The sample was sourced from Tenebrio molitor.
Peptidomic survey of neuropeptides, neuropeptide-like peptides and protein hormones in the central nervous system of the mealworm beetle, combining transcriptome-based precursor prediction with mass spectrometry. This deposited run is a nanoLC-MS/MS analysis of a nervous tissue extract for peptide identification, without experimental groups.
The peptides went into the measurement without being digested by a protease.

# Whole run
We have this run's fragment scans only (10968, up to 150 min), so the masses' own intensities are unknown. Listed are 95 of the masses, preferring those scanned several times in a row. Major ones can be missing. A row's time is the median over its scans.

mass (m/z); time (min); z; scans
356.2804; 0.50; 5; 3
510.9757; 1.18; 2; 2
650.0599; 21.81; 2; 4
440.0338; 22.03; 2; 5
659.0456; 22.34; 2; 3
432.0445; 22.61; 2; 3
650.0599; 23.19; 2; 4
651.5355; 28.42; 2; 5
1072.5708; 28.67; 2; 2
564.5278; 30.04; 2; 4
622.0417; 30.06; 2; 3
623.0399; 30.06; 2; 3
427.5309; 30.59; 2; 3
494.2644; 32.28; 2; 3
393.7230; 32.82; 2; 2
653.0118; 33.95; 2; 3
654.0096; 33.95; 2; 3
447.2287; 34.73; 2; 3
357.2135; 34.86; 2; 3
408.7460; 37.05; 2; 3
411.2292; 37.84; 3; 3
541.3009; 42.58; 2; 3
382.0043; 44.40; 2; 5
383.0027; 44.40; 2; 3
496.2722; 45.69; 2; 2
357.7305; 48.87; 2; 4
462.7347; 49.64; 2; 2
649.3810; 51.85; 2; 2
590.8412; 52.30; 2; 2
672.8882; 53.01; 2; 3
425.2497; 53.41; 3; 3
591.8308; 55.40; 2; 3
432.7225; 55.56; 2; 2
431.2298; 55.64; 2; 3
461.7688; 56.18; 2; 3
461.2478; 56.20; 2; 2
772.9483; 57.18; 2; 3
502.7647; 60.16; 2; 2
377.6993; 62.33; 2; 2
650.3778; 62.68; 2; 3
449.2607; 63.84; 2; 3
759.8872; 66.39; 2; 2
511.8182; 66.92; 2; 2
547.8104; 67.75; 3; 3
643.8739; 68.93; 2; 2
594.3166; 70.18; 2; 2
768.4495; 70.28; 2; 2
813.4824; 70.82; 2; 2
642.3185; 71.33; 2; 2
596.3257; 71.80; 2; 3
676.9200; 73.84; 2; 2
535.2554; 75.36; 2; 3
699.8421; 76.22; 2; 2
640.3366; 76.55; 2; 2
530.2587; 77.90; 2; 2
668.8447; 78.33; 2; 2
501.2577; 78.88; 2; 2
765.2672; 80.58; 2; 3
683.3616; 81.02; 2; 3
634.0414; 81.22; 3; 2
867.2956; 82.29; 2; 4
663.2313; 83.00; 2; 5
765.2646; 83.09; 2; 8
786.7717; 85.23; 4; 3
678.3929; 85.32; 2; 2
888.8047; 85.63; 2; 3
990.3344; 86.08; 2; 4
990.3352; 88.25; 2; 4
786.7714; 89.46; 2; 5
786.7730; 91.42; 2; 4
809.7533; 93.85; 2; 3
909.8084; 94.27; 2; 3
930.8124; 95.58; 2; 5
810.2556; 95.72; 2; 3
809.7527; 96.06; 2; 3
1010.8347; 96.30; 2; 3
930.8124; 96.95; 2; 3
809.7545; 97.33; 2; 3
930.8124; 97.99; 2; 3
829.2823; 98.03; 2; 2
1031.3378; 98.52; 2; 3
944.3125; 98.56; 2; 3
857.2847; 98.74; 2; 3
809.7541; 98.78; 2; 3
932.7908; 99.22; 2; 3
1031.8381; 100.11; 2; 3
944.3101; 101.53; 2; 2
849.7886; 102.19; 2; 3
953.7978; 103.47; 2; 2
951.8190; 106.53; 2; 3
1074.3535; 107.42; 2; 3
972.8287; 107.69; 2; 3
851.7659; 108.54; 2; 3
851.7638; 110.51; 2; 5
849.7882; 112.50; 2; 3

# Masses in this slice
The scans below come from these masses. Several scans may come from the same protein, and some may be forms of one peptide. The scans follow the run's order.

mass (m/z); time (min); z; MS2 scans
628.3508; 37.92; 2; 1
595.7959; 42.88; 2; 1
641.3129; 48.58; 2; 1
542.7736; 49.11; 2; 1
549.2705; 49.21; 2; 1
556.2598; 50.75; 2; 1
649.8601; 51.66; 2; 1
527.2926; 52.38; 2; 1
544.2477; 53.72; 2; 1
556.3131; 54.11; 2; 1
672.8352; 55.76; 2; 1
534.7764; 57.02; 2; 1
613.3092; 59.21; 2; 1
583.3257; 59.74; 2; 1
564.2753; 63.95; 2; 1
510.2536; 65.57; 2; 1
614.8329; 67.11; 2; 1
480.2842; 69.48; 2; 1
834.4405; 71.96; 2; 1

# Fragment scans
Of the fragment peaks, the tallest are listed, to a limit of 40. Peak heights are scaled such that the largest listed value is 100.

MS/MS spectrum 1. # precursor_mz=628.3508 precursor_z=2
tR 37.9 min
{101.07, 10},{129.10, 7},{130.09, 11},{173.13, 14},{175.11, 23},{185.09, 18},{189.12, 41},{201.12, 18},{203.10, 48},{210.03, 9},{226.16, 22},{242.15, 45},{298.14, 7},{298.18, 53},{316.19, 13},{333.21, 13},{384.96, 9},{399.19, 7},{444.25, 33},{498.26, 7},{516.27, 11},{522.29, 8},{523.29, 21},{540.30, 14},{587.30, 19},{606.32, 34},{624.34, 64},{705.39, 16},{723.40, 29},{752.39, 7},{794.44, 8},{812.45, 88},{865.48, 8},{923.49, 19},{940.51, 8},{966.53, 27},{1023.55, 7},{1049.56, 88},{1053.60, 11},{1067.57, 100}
Leading candidate: TTIQPKPAETVA [98%]
Fragment matches:
- imm. Q, 101.07
- int TV-CO, 173.13
- a2+, 175.11
- b2-H2O+, 185.09
- y2+, 189.12
- int TV, 201.12
- b2+, 203.10
- int PK, 226.16
- int IQ, 242.15
- int PAE, 298.14
- b3-H2O+, 298.18
- b3+, 316.19
- int PAET, 399.19
- b4+, 444.25
- int PAETV, 498.26
- b5-H2O+, 523.29
- y6+, 587.30
- int PKPAET, 624.34
- y8-H2O+, 794.44
- y8+, 812.45
- y9-NH3+, 923.49
- y9+, 940.51
- b9+, 966.53
- b10-H2O+, 1049.56
- y10+, 1053.60
- b10+, 1067.57

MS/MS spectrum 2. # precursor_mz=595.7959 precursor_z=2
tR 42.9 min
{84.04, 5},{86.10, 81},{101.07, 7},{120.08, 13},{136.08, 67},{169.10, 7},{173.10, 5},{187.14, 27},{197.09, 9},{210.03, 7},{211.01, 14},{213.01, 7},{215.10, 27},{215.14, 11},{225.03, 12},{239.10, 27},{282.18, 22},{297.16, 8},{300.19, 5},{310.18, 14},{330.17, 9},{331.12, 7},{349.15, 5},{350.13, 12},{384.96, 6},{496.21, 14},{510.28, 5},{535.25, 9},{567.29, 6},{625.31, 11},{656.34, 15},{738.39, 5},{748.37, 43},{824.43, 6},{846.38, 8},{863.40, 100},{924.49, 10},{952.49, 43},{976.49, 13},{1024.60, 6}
Leading candidate: (+42.01)-ATIDGRPAQYG [99%]
Fragment matches:
- imm. Q-NH3, 84.04
- imm. L/I, 86.10
- imm. Q, 101.07
- imm. Y, 136.08
- int PA, 169.10
- int TI-CO, 187.14
- b2-H2O+, 197.09
- b2+, 215.10
- int TI, 215.14
- y2+, 239.10
- int PAQ, 297.16
- a3+, 300.19
- b3-H2O+, 310.18
- int TID, 330.17
- y3-H2O+, 349.15
- y3-NH3+, 350.13
- y5+, 535.25
- b6+, 656.34
- y7+, 748.37
- b8+, 824.43
- y8-NH3+, 846.38
- y8+, 863.40
- a9+, 924.49
- b9+, 952.49
- y9+, 976.49

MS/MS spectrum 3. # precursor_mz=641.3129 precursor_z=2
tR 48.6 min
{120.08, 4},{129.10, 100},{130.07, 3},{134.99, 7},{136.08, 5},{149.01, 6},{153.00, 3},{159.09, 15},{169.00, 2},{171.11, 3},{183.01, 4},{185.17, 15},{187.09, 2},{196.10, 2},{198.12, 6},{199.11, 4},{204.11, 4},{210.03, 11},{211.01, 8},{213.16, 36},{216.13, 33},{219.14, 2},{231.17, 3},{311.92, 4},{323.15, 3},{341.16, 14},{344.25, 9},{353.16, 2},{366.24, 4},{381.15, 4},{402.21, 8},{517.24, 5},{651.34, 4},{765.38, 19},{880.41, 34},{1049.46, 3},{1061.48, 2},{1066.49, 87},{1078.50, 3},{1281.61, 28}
Leading candidate: SKWDNFRGSW-(-0.98) [99%]
Fragment matches:
- imm. F, 120.08
- imm. W, 159.09
- b2-H2O+, 198.12
- b2-NH3+, 199.11
- y1+, 204.11
- b2+, 216.13
- b3+, 402.21
- b4+, 517.24
- y5+, 651.34
- y6+, 765.38
- y7+, 880.41
- y8-NH3+, 1049.46
- b9-NH3+, 1061.48
- y8+, 1066.49
- b9+, 1078.50
- p+, 1281.61

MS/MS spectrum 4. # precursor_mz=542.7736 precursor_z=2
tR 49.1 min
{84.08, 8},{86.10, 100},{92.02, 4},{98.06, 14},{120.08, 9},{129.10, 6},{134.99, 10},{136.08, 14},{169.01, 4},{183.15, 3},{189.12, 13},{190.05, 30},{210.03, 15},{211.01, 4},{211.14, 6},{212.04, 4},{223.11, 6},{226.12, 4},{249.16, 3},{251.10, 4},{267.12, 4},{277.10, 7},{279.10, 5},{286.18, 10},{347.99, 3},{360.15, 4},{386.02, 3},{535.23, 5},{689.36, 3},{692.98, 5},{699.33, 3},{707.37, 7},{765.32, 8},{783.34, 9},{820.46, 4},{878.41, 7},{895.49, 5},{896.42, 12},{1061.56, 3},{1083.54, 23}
Leading candidate: (+42.01)-M(+15.99)YSNKTLIG [90%]
Fragment matches:
- imm. K-NH3, 84.08
- imm. L/I, 86.10
- imm. Y, 136.08
- y2+, 189.12
- b1+, 190.05
- int YS-CO, 223.11
- int YS, 251.10
- b6-H2O+, 765.32
- b6+, 783.34
- b7-H2O+, 878.41
- y8+, 895.49
- b7+, 896.42

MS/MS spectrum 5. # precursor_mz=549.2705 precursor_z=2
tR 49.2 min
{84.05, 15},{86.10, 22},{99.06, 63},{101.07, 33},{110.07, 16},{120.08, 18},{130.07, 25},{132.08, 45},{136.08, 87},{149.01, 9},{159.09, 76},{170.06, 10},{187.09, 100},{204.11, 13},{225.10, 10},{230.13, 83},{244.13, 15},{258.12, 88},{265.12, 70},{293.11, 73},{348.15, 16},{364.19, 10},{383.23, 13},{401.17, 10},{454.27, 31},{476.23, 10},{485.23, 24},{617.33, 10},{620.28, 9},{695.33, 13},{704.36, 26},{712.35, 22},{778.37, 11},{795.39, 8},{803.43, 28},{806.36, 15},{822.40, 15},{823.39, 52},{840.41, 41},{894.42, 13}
Leading candidate: AWQNLHSGW-(-0.98) [99%]
Fragment matches:
- imm. Q-NH3, 84.05
- imm. L/I, 86.10
- imm. Q, 101.07
- imm. H, 110.07
- imm. W, 159.09
- y1+, 204.11
- a2+, 230.13
- b2+, 258.12
- y4+, 485.23
- y6-NH3+, 695.33
- y6+, 712.35
- y7-H2O+, 822.40
- y7-NH3+, 823.39
- y7+, 840.41
- b8+, 894.42

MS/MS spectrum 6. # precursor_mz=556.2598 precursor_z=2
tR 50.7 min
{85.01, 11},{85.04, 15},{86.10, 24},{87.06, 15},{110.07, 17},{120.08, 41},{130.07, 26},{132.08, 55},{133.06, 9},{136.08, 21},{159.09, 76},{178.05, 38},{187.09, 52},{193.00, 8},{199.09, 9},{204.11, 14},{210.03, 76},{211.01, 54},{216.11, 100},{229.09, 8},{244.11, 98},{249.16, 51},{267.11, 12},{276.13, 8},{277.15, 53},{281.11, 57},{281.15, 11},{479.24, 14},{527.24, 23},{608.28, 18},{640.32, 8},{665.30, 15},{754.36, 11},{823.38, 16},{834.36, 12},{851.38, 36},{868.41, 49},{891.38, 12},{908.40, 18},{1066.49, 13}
Leading candidate: GWNNLHEGW-(-0.98) [99%]
Fragment matches:
- imm. L/I, 86.10
- imm. N, 87.06
- imm. H, 110.07
- imm. W, 159.09
- y1+, 204.11
- a2+, 216.11
- int NN, 229.09
- b2+, 244.11
- int HE, 267.11
- int NNLH, 479.24
- y4+, 527.24
- y5+, 640.32
- y6+, 754.36
- a7+, 823.38
- b7-NH3+, 834.36
- b7+, 851.38
- y7+, 868.41
- b8-NH3+, 891.38
- b8+, 908.40

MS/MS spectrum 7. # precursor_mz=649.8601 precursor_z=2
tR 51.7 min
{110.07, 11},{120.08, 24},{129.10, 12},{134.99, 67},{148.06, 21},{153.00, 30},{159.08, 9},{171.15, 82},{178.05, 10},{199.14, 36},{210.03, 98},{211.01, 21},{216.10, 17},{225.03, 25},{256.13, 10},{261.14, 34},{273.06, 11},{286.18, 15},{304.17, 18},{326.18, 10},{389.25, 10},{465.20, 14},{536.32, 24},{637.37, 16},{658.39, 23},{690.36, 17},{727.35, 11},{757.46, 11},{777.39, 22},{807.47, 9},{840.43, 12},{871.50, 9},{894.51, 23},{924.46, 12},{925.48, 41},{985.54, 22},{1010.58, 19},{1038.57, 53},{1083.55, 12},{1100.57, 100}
Leading candidate: VVDNNVRQLLE [99%]
Fragment matches:
- y1+, 148.06
- a2+, 171.15
- b2+, 199.14
- y2+, 261.14
- a3+, 286.18
- y5+, 658.39
- y6+, 757.46
- y7+, 871.50
- b8+, 925.48
- y8+, 985.54
- a9+, 1010.58
- b9+, 1038.57
- y9-NH3+, 1083.55
- y9+, 1100.57

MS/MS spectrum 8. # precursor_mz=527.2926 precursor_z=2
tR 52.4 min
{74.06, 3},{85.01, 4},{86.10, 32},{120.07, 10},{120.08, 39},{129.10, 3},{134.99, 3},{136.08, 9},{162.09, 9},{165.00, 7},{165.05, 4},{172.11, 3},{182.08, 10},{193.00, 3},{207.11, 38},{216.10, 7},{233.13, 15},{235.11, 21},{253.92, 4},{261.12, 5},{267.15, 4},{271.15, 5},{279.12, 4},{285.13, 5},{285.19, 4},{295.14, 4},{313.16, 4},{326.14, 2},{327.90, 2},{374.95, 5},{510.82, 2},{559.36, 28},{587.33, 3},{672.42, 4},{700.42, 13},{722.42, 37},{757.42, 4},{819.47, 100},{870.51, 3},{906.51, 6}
Leading candidate: FSPYGRIIT [99%]
Fragment matches:
- imm. T, 74.06
- imm. L/I, 86.10
- y1+, 120.07
- imm. F, 120.08
- imm. Y, 136.08
- a2+, 207.11
- int PY-CO, 233.13
- b2+, 235.11
- int PY, 261.12
- y5+, 559.36
- int PYGRI, 587.33
- int PYGRII, 700.42
- y6+, 722.42
- y7+, 819.47
- y8+, 906.51

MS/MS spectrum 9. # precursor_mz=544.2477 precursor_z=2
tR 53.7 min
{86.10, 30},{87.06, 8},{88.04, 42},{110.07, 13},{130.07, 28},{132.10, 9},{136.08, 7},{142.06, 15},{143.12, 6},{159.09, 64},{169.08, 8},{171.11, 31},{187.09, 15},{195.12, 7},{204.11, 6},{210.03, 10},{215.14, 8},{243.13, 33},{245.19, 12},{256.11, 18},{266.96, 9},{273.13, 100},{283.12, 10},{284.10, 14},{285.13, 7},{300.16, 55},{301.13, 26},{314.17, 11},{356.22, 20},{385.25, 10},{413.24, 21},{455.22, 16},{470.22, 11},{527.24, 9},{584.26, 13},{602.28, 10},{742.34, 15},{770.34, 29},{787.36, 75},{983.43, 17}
Leading candidate: NWGQFHGGW-(-0.98) [99%]
Fragment matches:
- a1+, 87.06
- imm. H, 110.07
- imm. W, 159.09
- y1+, 204.11
- a2+, 273.13
- b2-H2O+, 283.12
- b2-NH3+, 284.10
- int FH, 285.13
- b2+, 301.13
- y4+, 455.22
- int GQFH, 470.22
- y5+, 602.28
- a6+, 742.34
- b6+, 770.34
- y7+, 787.36

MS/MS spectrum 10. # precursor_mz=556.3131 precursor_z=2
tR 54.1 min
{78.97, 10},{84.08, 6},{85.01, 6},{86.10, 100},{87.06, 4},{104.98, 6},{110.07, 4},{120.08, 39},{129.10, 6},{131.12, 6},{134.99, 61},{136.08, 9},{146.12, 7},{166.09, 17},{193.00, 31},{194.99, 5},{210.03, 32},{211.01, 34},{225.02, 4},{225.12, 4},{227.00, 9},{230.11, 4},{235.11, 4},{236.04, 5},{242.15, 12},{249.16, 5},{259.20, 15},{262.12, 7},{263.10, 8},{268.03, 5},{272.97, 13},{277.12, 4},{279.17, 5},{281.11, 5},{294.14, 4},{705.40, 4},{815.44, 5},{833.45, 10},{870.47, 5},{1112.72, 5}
Leading candidate: LQYKQATIF [90%]
Fragment matches:
- imm. K-NH3, 84.08
- imm. L/I, 86.10
- imm. F, 120.08
- imm. Y, 136.08
- y1+, 166.09
- b2-NH3+, 225.12
- b2+, 242.15
- y2+, 279.17
- b7-H2O+, 815.44
- b7+, 833.45
- y7+, 870.47

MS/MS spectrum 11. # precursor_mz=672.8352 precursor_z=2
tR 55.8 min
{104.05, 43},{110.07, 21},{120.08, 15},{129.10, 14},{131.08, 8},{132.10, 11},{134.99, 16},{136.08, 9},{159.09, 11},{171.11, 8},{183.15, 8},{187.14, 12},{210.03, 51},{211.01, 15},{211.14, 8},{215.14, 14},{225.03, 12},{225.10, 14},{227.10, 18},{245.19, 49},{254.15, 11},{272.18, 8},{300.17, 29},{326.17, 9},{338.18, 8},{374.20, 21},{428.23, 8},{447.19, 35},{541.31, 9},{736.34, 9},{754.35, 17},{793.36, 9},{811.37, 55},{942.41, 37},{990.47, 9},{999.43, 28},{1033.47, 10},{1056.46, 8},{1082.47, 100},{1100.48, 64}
Leading candidate: HSLGGGTGSGMGTLL [99%]
Fragment matches:
- imm. M, 104.05
- imm. H, 110.07
- y1+, 132.10
- int LG, 171.11
- int TL-CO, 187.14
- int TL, 215.14
- b2+, 225.10
- y2+, 245.19
- b3+, 338.18
- b9-H2O+, 736.34
- b9+, 754.35
- b10-H2O+, 793.36
- b10+, 811.37
- b11+, 942.41
- b12+, 999.43
- b13-H2O+, 1082.47
- b13+, 1100.48

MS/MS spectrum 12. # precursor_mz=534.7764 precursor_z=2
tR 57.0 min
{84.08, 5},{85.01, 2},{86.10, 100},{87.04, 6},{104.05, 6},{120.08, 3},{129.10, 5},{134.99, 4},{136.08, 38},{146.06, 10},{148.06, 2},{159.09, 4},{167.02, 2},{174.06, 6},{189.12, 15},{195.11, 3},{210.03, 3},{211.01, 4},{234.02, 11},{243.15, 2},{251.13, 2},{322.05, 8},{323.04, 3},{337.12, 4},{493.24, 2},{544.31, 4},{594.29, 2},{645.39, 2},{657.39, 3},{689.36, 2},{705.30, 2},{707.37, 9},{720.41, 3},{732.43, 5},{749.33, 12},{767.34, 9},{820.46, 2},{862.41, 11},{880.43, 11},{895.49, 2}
Against scan 4, this peptide measures about 15.99 Da lighter. The peaks in common include that scan's y2+ and y8+. Shifted by that mass: that scan's b1+ to 174.06, b6+ to 767.34, b7+ to 880.43.
Leading candidate: (+42.01)-MYSNKTLIG [99%]
Fragment matches:
- imm. K-NH3, 84.08
- imm. L/I, 86.10
- imm. M, 104.05
- imm. Y, 136.08
- a1+, 146.06
- b1+, 174.06
- y2+, 189.12
- int NK, 243.15
- b2+, 337.12
- int YSNK, 493.24
- y6+, 645.39
- y7+, 732.43
- b6-H2O+, 749.33
- b6+, 767.34
- b7-H2O+, 862.41
- b7+, 880.43
- y8+, 895.49

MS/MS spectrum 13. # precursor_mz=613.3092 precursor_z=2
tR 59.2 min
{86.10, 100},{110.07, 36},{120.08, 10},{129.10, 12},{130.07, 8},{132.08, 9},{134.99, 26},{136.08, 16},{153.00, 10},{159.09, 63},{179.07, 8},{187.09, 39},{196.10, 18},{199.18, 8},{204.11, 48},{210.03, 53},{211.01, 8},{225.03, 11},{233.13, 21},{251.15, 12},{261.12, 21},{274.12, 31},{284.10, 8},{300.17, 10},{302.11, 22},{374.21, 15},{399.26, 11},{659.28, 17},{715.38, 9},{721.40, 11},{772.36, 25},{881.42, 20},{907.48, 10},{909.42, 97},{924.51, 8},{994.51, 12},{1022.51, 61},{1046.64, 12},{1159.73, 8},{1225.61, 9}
Leading candidate: DWNKDLHIW-(-0.98) [99%]
Fragment matches:
- imm. L/I, 86.10
- imm. H, 110.07
- imm. W, 159.09
- y1+, 204.11
- int LH, 251.15
- a2+, 274.12
- b2-H2O+, 284.10
- b2+, 302.11
- b5+, 659.28
- b6+, 772.36
- a7+, 881.42
- y7-NH3+, 907.48
- b7+, 909.42
- y7+, 924.51
- a8+, 994.51
- b8+, 1022.51
- p+, 1225.61

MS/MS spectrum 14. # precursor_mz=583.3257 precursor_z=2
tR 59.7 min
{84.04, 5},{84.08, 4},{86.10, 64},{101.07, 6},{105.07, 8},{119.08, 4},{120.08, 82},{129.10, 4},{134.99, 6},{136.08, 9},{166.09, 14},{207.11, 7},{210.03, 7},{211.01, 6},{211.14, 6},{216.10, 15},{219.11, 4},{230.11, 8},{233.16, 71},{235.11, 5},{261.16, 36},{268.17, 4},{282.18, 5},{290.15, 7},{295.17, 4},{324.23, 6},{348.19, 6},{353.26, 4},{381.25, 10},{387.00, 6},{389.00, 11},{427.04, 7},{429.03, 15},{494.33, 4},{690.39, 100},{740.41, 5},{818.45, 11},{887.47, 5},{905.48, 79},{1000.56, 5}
Leading candidate: FLSQPSRALF [99%]
Fragment matches:
- imm. Q-NH3, 84.04
- imm. L/I, 86.10
- imm. Q, 101.07
- imm. F, 120.08
- y1+, 166.09
- int SQ, 216.10
- a2+, 233.16
- b2+, 261.16
- b3+, 348.19
- y6+, 690.39
- y7+, 818.45
- b8+, 887.47
- y8+, 905.48
- b9+, 1000.56

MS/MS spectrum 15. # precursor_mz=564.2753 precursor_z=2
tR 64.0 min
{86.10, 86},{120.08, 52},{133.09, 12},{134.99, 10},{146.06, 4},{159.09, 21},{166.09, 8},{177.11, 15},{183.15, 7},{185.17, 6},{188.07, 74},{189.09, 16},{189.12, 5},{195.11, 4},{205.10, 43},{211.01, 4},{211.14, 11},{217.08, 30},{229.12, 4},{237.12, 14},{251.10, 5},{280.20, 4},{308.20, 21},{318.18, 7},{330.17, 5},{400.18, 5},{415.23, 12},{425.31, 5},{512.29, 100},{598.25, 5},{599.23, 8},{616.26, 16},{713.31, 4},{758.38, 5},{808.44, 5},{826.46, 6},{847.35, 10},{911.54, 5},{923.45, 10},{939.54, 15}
Leading candidate: SELDGNPPLW [99%]
Fragment matches:
- imm. L/I, 86.10
- imm. W, 159.09
- int PL-CO, 183.15
- a2+, 189.09
- int PP, 195.11
- y1+, 205.10
- int PL, 211.14
- b2+, 217.08
- int LD, 229.12
- int PPL, 308.20
- y2+, 318.18
- b3+, 330.17
- int LDGN, 400.18
- y3+, 415.23
- y4+, 512.29
- b6-H2O+, 598.25
- b6-NH3+, 599.23
- b6+, 616.26
- b7+, 713.31
- b9+, 923.45

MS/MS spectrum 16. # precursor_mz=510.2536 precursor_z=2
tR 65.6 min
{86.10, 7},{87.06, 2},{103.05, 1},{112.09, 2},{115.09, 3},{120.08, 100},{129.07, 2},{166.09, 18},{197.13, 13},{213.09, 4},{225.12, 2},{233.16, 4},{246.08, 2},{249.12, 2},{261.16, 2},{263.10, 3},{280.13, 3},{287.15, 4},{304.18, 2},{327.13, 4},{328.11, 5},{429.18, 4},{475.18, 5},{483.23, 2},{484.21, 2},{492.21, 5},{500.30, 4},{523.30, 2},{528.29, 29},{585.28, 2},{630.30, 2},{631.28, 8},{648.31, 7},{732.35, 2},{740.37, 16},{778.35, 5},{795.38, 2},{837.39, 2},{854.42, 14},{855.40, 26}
Leading candidate: (-17.03)-QIFRPDNF [99%]
Fragment matches:
- imm. L/I, 86.10
- imm. N, 87.06
- imm. R-NH3, 112.09
- imm. F, 120.08
- y1+, 166.09
- a2+, 197.13
- int PD, 213.09
- b2+, 225.12
- int IF-CO, 233.16
- int IF, 261.16
- y2-NH3+, 263.10
- y2+, 280.13
- int FR, 304.18
- int PDN, 327.13
- y4-NH3+, 475.18
- int RPDN, 483.23
- y4+, 492.21
- a4+, 500.30
- b4+, 528.29
- y5-H2O+, 630.30
- y5-NH3+, 631.28
- y5+, 648.31
- b6+, 740.37
- y6-NH3+, 778.35
- y6+, 795.38
- b7-NH3+, 837.39
- b7+, 854.42

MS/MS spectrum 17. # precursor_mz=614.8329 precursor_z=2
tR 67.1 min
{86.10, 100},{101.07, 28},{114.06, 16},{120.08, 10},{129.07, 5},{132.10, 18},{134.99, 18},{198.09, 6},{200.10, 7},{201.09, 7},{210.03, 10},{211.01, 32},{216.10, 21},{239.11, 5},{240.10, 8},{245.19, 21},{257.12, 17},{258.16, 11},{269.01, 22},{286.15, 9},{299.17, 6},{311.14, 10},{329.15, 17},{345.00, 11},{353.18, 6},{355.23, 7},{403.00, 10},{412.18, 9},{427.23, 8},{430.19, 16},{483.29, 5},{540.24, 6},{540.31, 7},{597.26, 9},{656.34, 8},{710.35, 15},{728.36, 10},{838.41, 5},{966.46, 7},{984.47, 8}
Leading candidate: (+42.01)-ASQTQGIQQLL [99%]
Fragment matches:
- imm. L/I, 86.10
- imm. Q, 101.07
- b1+, 114.06
- y1+, 132.10
- int SQ-H2O, 198.09
- b2+, 201.09
- int SQ, 216.10
- y2+, 245.19
- int QQ, 257.12
- int QGI, 299.17
- b3-H2O+, 311.14
- b3+, 329.15
- y3-H2O+, 355.23
- b4-H2O+, 412.18
- int QGIQ, 427.23
- b4+, 430.19
- y4-H2O+, 483.29
- b5-H2O+, 540.24
- b6-H2O+, 597.26
- b7-H2O+, 710.35
- b7+, 728.36
- b8-H2O+, 838.41
- b9-H2O+, 966.46
- b9+, 984.47

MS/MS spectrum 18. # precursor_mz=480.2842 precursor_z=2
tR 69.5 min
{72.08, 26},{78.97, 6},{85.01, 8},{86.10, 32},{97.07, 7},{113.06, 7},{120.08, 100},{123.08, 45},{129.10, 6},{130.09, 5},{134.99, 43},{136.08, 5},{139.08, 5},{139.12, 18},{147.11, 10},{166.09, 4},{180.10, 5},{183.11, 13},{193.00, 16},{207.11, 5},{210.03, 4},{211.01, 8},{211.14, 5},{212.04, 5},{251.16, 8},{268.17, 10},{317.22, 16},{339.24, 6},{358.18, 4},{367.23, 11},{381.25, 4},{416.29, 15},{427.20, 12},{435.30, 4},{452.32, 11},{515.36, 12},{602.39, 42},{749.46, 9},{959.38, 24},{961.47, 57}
Leading candidate: (-17.03)-QVFSVVGLK [99%]
Fragment matches:
- imm. V, 72.08
- imm. L/I, 86.10
- imm. F, 120.08
- y1-H2O+, 129.10
- y1-NH3+, 130.09
- y1+, 147.11
- a2+, 183.11
- y3+, 317.22
- b3+, 358.18
- y4+, 416.29
- b4-H2O+, 427.20
- y5+, 515.36
- y6+, 602.39
- y7+, 749.46

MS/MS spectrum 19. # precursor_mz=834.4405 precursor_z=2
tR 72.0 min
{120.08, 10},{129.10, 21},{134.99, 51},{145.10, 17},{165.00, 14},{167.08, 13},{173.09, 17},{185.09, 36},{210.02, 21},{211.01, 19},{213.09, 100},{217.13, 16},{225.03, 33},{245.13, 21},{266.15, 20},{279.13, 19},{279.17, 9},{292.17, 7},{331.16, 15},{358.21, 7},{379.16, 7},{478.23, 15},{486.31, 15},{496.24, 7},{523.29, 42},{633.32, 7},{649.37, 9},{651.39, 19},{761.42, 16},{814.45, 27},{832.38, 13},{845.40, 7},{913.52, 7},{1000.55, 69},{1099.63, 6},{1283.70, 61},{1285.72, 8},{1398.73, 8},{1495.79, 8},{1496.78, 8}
Leading candidate: ATPDPSVSVYKPFIF [99%]
Fragment matches:
- imm. F, 120.08
- a2+, 145.10
- b2+, 173.09
- y2+, 279.17
- int PFI, 358.21
- int KPFI, 486.31
- int PDPSV, 496.24
- y4+, 523.29
- int PSVSVY, 633.32
- y5+, 651.39
- y6+, 814.45
- y7+, 913.52
- y8+, 1000.55
- y9+, 1099.63
- y11+, 1283.70
- y12+, 1398.73
- y13+, 1495.79
- y13+ 13C, 1496.78

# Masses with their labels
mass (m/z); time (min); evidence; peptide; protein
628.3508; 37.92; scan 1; TTIQPKPAETVA; Moesin/ezrin/radixin homolog 1 (A0A8J6LA58)
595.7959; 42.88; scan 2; (+42.01)-ATIDGRPAQYG; Calcium-transporting ATPase (A0A8J6LHH4)
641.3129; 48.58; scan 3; SKWDNFRGSW-(-0.98); Uncharacterized protein (A0A8J6GX07)
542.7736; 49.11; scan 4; (+42.01)-M(+15.99)YSNKTLIG; Uncharacterized protein (A0A8J6HUW7)
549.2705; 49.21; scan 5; AWQNLHSGW-(-0.98); Uncharacterized protein (A0A8J6GX07)
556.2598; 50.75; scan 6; GWNNLHEGW-(-0.98); Uncharacterized protein (A0A8J6GX07)
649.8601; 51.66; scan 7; VVDNNVRQLLE; FAS1 domain-containing protein (A0A8J6LAN9)
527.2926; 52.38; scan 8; FSPYGRIIT; Nipped-B protein (A0A8J6HFA6)
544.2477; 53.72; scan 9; NWGQFHGGW-(-0.98); Uncharacterized protein (A0A8J6GX07)
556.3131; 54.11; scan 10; LQYKQATIF; FAS1 domain-containing protein (A0A8J6LAN9)
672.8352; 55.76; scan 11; HSLGGGTGSGMGTLL; Tubulin beta chain (A0A8J6H6I7)
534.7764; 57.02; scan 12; (+42.01)-MYSNKTLIG; Uncharacterized protein (A0A8J6HUW7)
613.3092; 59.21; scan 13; DWNKDLHIW-(-0.98); Uncharacterized protein (A0A8J6GX07)
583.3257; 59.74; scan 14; FLSQPSRALF; GSTt1
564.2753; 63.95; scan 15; SELDGNPPLW; FAS1 domain-containing protein (A0A8J6LAN9)
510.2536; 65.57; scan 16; (-17.03)-QIFRPDNF; Tubulin beta chain (A0A8J6H6I7)
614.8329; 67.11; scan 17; (+42.01)-ASQTQGIQQLL; Electron transfer flavoprotein subunit beta (A0A8J6HG39)
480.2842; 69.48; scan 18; (-17.03)-QVFSVVGLK; Moesin/ezrin/radixin homolog 1 (A0A8J6LA58)
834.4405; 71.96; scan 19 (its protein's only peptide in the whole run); ATPDPSVSVYKPFIF; Citrate synthase (A0A8J6HVD8) (rests on one peptide)

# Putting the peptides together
- Scans 1 and 18: 2 peptides of Moesin/ezrin/radixin homolog 1 (GEV33_008956, A0A8J6LA58). These scans cover residues 2198-2209 and 2332-2340 of its 3252 residues.
- Scans 3, 5, 6, 9 and 13: 5 peptides of Uncharacterized protein (GEV33_015121, A0A8J6GX07). These scans cover residues 53-61, 65-73, 92-100, 141-149 and 153-162 of its 402 residues.
- Scans 7, 10 and 15: 3 peptides of FAS1 domain-containing protein (GEV33_010428, A0A8J6LAN9). These scans cover residues 105-113, 275-284 and 629-639 of its 687 residues.
- Scans 11 and 16: 2 peptides of Tubulin beta chain (GEV33_009963, A0A8J6H6I7). These scans cover residues 83-90 and 137-151 of its 447 residues.